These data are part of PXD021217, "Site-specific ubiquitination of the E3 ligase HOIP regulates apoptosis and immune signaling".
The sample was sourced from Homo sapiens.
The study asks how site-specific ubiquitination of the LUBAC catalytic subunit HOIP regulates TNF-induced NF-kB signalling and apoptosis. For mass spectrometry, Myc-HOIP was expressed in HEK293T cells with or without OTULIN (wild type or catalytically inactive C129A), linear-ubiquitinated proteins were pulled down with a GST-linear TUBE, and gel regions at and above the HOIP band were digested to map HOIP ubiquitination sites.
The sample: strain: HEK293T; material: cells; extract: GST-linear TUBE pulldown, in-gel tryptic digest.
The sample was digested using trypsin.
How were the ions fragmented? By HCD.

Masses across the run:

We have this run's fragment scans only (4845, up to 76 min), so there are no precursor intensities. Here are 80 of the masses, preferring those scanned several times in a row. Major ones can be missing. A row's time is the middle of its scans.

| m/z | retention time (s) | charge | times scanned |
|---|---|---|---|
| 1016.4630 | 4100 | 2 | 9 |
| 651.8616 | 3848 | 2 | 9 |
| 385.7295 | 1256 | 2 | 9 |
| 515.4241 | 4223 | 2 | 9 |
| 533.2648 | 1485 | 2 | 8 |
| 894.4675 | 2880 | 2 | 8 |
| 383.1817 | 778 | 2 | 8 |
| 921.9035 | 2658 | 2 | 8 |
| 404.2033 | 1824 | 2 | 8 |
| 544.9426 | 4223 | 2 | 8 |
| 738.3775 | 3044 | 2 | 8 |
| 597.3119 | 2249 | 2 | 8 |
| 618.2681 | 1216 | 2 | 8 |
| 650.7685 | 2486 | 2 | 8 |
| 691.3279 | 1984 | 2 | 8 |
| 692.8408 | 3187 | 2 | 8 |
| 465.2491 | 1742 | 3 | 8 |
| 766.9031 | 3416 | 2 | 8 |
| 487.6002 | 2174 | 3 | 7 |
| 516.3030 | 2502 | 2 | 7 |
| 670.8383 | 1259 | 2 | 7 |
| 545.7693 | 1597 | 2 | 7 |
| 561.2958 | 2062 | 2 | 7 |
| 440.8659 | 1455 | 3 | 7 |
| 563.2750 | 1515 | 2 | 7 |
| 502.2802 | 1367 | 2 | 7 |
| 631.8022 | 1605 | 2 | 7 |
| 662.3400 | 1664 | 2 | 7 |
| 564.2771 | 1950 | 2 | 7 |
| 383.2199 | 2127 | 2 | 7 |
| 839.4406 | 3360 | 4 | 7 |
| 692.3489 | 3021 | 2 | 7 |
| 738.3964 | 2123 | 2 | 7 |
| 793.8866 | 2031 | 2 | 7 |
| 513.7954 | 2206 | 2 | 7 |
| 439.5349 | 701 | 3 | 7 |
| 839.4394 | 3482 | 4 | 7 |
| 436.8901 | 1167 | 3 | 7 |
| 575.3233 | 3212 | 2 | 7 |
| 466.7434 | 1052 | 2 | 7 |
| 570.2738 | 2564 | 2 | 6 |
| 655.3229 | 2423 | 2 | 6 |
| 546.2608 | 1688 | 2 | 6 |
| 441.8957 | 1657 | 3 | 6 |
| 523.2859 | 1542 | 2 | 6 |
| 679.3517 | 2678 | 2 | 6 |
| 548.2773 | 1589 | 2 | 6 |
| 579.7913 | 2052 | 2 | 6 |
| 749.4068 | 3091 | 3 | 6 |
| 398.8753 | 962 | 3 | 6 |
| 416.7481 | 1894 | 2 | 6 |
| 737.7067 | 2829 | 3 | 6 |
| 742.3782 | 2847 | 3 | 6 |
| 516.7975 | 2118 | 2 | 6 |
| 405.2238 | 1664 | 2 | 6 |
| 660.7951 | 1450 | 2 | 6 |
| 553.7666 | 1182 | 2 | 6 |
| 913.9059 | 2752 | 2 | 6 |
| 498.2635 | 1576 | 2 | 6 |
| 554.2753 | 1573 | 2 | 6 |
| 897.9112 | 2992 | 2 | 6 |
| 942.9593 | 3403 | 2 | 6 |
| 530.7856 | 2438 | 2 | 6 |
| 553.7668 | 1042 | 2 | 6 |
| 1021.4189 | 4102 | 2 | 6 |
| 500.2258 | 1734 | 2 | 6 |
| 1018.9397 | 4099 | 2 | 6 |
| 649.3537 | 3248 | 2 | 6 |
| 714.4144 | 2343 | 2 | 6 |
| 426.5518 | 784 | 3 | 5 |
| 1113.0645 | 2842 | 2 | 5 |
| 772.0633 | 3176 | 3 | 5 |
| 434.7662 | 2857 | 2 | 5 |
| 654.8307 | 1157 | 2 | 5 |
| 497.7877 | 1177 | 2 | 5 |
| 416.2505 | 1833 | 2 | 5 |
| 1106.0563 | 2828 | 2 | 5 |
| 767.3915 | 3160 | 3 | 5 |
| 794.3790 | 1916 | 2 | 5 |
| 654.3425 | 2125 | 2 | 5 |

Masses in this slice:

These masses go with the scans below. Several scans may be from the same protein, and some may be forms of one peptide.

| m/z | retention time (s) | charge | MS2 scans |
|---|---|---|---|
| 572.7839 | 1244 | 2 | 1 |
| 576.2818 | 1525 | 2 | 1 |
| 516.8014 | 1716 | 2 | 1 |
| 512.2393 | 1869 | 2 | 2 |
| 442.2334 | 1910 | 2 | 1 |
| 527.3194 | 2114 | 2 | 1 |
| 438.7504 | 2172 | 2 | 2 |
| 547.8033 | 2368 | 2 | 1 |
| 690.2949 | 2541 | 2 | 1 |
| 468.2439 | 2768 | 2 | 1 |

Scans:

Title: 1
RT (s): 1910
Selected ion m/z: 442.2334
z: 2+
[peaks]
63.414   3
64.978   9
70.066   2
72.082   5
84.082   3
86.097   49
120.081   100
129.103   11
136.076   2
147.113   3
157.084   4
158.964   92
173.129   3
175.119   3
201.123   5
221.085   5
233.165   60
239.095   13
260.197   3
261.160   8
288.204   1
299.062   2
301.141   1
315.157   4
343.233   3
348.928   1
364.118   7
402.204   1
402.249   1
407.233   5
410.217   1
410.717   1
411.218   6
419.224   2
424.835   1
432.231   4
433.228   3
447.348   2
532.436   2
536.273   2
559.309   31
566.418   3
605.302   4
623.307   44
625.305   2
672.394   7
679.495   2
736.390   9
Suggested sequence: FLSEM[+15.9949]LK
Confidence in the match: confident
Fragment annotation: {"120.08": "immonium F", "233.17": "a2", "86.10": "immonium L/I", "623.31": "y5", "559.31": "y5-CH4SO", "129.10": "y1-H2O", "736.39": "y6", "261.16": "b2", "364.12": "internal SEM[+15.9949]", "672.39": "y6-CH4SO", "407.23": "y3", "201.12": "internal LS", "605.30": "y5-H2O", "84.08": "immonium K-NH3", "147.11": "y1", "260.20": "y2", "433.23": "precursor-H2O²⁺", "343.23": "y3-CH4SO", "173.13": "internal LS-CO", "536.27": "y4"}

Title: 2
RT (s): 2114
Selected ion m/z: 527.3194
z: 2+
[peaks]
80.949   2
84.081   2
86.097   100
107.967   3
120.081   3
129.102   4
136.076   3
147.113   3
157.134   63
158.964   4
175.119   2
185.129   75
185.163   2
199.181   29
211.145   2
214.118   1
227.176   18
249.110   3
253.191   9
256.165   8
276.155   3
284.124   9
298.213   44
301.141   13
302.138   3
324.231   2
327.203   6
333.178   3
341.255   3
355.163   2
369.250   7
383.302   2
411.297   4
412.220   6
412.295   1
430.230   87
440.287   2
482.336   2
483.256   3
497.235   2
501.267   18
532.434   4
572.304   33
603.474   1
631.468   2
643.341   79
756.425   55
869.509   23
Suggested sequence: AIILAAAPGEK
Confidence in the match: confident
Fragment annotation: {"86.10": "immonium L/I", "430.23": "y4", "643.34": "y7", "185.13": "b2", "157.13": "a2", "756.43": "y8", "298.21": "b3", "572.30": "y6", "199.18": "internal II-CO", "869.51": "y9", "501.27": "y5", "227.18": "internal II", "284.12": "internal PGE", "256.17": "internal LAA", "369.25": "internal ILAA", "412.22": "y4-H2O", "327.20": "internal LAAA", "411.30": "b4", "129.10": "y1-H2O", "333.18": "y3", "483.26": "y5-H2O", "276.16": "y2", "147.11": "y1", "383.30": "a4", "482.34": "b5", "84.08": "immonium K-NH3", "355.16": "internal APGE", "214.12": "internal AAA"}

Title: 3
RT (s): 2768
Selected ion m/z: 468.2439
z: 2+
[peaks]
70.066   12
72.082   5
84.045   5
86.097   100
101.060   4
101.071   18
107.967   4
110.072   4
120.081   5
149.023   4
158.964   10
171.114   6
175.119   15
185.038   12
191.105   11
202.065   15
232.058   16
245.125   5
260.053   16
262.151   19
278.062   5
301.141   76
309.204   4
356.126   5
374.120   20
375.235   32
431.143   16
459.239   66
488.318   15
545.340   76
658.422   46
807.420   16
Suggested sequence: QC[+45.9877]LGLLSR
Confidence in the match: probable
Fragment annotation: {"86.10": "immonium L/I", "545.34": "y5", "459.24": "precursor-H2O²⁺", "658.42": "y6", "375.24": "y3", "374.12": "b3-NH3", "262.15": "y2", "101.07": "a1", "431.14": "b4-NH3", "260.05": "b2-H2O", "807.42": "y7", "488.32": "y4", "175.12": "y1", "171.11": "internal LG", "84.05": "immonium Q-NH3", "278.06": "b2", "245.13": "y2-NH3"}

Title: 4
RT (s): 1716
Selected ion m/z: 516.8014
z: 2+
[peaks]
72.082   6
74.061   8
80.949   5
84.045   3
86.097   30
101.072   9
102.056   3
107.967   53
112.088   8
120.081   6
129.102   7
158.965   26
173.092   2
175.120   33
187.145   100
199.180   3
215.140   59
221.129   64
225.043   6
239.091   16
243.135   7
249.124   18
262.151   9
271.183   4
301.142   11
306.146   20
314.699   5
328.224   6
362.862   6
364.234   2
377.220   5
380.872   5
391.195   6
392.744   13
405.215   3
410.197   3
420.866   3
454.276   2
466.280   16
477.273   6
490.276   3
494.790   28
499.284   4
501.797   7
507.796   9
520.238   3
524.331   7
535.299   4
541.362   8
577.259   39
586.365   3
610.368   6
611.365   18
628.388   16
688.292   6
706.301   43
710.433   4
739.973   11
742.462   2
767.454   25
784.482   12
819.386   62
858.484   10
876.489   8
Suggested sequence: TFGVSPLRR
Confidence in the match: confident
Fragment annotation: {"221.13": "a2", "175.12": "y1", "86.10": "immonium L/I", "767.45": "y7-NH3", "306.15": "b3", "249.12": "b2", "611.37": "y5-NH3", "466.28": "y8²⁺", "628.39": "y5", "392.74": "y7²⁺", "784.48": "y7", "858.48": "b8", "507.80": "precursor-H2O²⁺", "541.36": "y4", "74.06": "a1", "112.09": "immonium R-NH3", "524.33": "y4-NH3", "72.08": "immonium V", "120.08": "immonium F", "377.22": "a4", "314.70": "y5²⁺", "271.18": "y4²⁺", "710.43": "y6-NH3", "405.22": "b4", "364.23": "y6²⁺", "454.28": "internal SPLR"}

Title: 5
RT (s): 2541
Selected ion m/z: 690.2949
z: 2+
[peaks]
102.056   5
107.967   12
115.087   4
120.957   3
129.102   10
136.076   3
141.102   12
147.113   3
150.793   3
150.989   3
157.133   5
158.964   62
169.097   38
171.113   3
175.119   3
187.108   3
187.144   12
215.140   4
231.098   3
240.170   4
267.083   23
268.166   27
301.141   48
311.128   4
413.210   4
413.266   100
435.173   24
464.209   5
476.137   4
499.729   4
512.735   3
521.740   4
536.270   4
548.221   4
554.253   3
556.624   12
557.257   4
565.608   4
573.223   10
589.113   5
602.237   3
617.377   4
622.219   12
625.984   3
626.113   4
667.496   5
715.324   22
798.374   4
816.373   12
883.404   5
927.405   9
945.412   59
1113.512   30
Suggested sequence: AGDKDDITEPAVC[+45.9877]
Confidence in the match: probable
Fragment annotation: {"945.41": "b9", "1113.51": "b11", "268.17": "internal PAV", "435.17": "y4", "267.08": "y2", "715.32": "b7", "816.37": "b8", "927.41": "b9-H2O", "102.06": "immonium E", "464.21": "b9-H2O²⁺", "557.26": "b11²⁺", "521.74": "b10²⁺", "512.74": "b10-H2O²⁺", "602.24": "b6"}

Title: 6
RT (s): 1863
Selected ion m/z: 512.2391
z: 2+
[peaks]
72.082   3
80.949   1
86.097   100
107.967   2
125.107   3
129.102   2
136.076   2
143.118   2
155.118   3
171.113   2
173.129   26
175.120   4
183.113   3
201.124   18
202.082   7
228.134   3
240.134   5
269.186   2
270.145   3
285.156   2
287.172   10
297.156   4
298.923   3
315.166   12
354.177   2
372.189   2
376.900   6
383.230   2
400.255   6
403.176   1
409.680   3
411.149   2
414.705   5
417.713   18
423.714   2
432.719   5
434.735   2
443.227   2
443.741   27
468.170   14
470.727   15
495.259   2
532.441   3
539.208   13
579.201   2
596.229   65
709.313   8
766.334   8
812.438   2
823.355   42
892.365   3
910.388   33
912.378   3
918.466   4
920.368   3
Suggested sequence: LSGGLGAGSC[+45.9877]R
Confidence in the match: probable
Fragment annotation: {"86.10": "immonium L/I", "596.23": "y6", "823.36": "y9", "910.39": "y10", "173.13": "a2", "201.12": "b2", "468.17": "y4", "539.21": "y5", "315.17": "b4", "287.17": "a4", "766.33": "y8", "709.31": "y7", "202.08": "internal SGG", "240.13": "b3-H2O", "297.16": "b4-H2O", "175.12": "y1", "183.11": "b2-H2O", "228.13": "internal GGL", "143.12": "internal GL-CO", "579.20": "y6-NH3", "171.11": "internal GL", "411.15": "y3", "285.16": "internal GGLG", "403.18": "y9-H2O²⁺"}

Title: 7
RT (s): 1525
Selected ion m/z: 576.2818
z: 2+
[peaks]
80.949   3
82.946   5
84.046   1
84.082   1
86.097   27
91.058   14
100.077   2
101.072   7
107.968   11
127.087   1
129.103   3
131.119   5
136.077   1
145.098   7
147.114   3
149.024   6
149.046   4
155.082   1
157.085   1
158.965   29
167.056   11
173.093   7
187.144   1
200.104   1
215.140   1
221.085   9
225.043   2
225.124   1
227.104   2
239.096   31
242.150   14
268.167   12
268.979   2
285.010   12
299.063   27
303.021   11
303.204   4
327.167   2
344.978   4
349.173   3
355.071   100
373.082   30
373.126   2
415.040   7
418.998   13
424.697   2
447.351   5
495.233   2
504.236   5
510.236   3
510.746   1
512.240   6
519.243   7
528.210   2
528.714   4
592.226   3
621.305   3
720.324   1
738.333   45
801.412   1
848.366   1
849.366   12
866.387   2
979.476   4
Suggested sequence: ATLQPEYSDK
Confidence in the match: probable
Fragment annotation: {"738.33": "y6", "86.10": "immonium L/I", "268.17": "b3-H2O", "849.37": "y7-NH3", "173.09": "b2", "145.10": "a2", "101.07": "immonium Q", "512.24": "y4", "979.48": "y8", "592.23": "internal PEYSD", "349.17": "y3", "147.11": "y1", "129.10": "y1-H2O", "424.70": "y7-H2O²⁺", "866.39": "y7", "84.05": "immonium E-H2O", "84.08": "immonium K-NH3", "155.08": "b2-H2O", "720.32": "y6-H2O", "136.08": "immonium Y"}

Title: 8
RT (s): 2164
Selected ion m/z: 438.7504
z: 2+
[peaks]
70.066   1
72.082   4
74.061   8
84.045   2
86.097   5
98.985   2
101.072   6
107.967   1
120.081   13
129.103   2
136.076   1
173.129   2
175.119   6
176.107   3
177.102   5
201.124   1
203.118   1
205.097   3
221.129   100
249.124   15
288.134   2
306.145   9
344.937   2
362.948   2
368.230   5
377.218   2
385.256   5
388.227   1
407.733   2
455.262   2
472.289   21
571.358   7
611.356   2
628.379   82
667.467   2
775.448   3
Compared with scan 4, the neutral mass is about 156.10 Da lighter. Recurring here: scan 4's b2, b3 and y1. Moved by the same mass, divided by the ion's charge: that scan's y4 to 385.26 (y3 here), y5 to 472.29 (y4 here), y7 to 628.38 (y6 here), y8²⁺ to 388.23 (y7²⁺ here).
Suggested sequence: TFGVSPLR
Confidence in the match: confident
Fragment annotation: {"221.13": "a2", "628.38": "y6", "472.29": "y4", "249.12": "b2", "120.08": "immonium F", "306.15": "b3", "74.06": "a1", "571.36": "y5", "175.12": "y1", "385.26": "y3", "86.10": "immonium L/I", "368.23": "y3-NH3", "177.10": "internal FG-CO", "72.08": "immonium V", "775.45": "y7", "205.10": "internal FG", "455.26": "y4-NH3", "611.36": "y6-NH3", "288.13": "b3-H2O", "388.23": "y7²⁺", "70.07": "immonium P"}

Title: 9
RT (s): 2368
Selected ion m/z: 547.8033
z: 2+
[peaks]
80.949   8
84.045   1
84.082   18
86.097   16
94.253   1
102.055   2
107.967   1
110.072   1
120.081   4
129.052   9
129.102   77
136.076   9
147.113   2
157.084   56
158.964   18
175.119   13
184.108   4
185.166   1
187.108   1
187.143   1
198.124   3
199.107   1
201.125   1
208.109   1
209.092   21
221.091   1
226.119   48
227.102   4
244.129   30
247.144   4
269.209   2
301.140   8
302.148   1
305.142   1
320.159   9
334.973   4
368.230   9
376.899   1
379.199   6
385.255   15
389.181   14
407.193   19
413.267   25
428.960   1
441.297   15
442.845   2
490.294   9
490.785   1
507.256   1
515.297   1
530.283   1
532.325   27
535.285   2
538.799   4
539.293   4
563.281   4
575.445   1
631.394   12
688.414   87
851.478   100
Suggested sequence: DKYGVFPLR
Confidence in the match: confident
Fragment annotation: {"851.48": "y7", "688.41": "y6", "226.12": "b2-H2O", "244.13": "b2", "532.33": "y4", "407.19": "b3", "84.08": "immonium K-NH3", "86.10": "immonium L/I", "385.26": "y3", "389.18": "b3-H2O", "175.12": "y1", "631.39": "y5", "136.08": "immonium Y", "320.16": "internal YGV", "490.29": "y8²⁺", "368.23": "y3-NH3", "379.20": "a3", "120.08": "immonium F", "539.29": "precursor-NH3²⁺", "563.28": "b5", "247.14": "internal VF", "538.80": "precursor-H2O²⁺", "227.10": "b2-NH3", "535.29": "a5", "221.09": "internal YG", "515.30": "y4-NH3"}

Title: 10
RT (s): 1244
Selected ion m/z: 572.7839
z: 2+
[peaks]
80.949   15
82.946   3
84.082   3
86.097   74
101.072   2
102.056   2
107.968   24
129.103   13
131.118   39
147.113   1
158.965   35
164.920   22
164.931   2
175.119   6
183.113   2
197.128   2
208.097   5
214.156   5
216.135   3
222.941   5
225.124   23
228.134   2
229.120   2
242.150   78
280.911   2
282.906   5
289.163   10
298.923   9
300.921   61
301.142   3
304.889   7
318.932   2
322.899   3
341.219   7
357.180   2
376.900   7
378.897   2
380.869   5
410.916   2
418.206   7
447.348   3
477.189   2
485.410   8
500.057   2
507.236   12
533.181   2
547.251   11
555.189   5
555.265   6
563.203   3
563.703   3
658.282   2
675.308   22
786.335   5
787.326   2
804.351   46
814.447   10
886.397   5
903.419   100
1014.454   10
Suggested sequence: LQVEQEENR
Confidence in the match: confident
Fragment annotation: {"903.42": "y7", "242.15": "b2", "86.10": "immonium L/I", "804.35": "y6", "225.12": "b2-NH3", "675.31": "y5", "507.24": "y8-H2O²⁺", "547.25": "y4", "1014.45": "y8-NH3", "289.16": "y2", "418.21": "y3", "341.22": "b3", "175.12": "y1", "214.16": "a2", "886.40": "y7-NH3", "786.34": "y6-H2O", "229.12": "internal VE", "787.33": "y6-NH3", "658.28": "y5-NH3", "102.06": "immonium E", "228.13": "internal QV", "101.07": "immonium Q", "357.18": "internal QVE"}

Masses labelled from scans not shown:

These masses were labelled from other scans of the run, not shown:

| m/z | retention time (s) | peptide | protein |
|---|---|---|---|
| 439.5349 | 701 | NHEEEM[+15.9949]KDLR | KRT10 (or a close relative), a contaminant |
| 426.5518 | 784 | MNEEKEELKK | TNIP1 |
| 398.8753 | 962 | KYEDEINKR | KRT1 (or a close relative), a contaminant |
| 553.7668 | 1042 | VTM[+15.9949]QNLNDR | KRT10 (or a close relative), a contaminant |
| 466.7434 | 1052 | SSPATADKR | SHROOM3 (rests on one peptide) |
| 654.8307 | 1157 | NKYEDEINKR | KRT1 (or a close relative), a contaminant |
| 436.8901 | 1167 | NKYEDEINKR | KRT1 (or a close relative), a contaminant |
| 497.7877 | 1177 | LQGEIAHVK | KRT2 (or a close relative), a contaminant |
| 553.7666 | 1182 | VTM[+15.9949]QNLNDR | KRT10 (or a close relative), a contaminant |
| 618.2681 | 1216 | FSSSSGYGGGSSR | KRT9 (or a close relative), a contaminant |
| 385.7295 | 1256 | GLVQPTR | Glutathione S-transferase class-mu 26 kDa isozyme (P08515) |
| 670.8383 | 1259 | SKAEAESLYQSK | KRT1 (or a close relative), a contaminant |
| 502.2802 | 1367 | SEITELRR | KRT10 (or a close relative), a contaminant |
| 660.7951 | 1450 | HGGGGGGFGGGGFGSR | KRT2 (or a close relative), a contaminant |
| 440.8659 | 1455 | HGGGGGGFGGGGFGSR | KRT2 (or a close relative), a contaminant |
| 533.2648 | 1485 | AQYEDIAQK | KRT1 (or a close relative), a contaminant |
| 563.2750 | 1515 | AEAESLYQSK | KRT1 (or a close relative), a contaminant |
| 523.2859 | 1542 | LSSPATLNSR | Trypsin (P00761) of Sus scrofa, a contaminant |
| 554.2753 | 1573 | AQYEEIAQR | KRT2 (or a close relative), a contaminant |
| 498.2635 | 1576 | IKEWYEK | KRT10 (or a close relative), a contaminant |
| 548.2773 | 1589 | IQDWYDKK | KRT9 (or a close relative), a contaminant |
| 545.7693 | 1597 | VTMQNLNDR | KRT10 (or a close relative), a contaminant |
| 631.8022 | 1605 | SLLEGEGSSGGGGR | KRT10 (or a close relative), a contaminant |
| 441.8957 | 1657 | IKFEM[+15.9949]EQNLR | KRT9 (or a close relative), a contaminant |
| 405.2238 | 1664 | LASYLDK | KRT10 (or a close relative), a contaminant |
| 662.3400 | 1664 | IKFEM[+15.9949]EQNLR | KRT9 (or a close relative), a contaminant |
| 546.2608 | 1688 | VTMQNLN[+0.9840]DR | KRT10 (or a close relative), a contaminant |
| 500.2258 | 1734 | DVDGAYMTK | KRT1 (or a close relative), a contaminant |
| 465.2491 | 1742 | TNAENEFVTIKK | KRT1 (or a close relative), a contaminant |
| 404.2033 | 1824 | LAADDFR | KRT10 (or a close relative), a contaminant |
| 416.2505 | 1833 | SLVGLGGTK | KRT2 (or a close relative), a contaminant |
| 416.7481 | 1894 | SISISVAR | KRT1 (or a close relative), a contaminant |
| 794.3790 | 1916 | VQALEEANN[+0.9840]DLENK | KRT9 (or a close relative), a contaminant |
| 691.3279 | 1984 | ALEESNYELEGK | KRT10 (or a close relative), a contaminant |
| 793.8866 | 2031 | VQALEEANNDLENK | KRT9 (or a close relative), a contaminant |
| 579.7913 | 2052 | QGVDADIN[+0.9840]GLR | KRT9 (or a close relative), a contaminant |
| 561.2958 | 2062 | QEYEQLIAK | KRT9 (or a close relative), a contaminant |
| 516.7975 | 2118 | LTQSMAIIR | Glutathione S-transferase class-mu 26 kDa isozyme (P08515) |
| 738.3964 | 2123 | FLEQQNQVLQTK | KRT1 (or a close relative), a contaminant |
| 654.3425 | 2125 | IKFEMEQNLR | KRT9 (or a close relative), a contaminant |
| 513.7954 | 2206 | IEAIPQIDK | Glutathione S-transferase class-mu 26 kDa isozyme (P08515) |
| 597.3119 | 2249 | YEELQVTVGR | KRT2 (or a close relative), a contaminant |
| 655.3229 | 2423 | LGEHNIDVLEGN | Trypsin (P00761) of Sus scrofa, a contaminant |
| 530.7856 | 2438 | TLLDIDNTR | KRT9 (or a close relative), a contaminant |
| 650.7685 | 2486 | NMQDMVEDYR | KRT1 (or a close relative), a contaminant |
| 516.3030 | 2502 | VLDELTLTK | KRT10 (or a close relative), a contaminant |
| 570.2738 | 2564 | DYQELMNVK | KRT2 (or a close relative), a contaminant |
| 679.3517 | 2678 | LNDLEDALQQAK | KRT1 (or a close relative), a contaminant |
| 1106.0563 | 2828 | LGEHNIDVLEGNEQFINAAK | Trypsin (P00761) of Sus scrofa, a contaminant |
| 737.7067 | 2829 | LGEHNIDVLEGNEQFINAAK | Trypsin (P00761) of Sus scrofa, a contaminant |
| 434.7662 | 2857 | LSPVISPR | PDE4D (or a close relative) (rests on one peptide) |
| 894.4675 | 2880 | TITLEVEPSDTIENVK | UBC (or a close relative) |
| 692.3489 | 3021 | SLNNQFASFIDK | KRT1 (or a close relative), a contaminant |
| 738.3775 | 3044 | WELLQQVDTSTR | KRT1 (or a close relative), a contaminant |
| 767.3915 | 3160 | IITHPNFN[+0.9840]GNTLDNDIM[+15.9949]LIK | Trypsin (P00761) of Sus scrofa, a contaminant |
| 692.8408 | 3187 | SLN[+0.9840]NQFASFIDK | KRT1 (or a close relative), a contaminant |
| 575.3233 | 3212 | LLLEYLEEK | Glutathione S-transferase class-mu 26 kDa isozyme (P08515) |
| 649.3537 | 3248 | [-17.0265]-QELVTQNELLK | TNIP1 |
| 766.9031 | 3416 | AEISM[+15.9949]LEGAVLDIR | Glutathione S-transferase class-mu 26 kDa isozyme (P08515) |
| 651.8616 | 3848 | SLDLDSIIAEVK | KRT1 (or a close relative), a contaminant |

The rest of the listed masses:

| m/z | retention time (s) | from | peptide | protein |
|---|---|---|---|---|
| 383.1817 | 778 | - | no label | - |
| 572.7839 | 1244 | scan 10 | LQVEQEENR | ANAPC1 |
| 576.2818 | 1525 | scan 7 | ATLQPEYSDK | POLA1 |
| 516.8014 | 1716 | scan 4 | TFGVSPLRR | KPLCE |
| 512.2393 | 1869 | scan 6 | LSGGLGAGSC[+45.9877]R | KRT17 (or a close relative), a contaminant |
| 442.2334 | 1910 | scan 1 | FLSEM[+15.9949]LK | DSP |
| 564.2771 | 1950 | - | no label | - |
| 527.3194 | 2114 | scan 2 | AIILAAAPGEK | DNMT1 |
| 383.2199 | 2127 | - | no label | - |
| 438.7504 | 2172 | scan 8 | TFGVSPLR | KPLCE |
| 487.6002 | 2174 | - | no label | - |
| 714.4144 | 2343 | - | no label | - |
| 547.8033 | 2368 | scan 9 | DKYGVFPLR | TOP2A |
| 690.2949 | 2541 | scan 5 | AGDKDDITEPAVC[+45.9877] | JUP |
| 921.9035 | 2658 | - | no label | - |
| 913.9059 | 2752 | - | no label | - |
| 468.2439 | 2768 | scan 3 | QC[+45.9877]LGLLSR | NUP205 |
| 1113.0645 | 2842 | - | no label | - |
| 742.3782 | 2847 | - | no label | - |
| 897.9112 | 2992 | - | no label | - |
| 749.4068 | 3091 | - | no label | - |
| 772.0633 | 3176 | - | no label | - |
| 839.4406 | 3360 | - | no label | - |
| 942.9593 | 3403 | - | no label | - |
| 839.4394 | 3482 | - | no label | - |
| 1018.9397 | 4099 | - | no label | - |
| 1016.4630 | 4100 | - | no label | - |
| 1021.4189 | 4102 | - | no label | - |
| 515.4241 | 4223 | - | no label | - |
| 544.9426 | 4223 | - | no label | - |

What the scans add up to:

- Scans 4 and 8: 2 peptides of Protein KPLCE (KPLCE, Q5T750). These scans cover residues 177-185 of its 250 residues.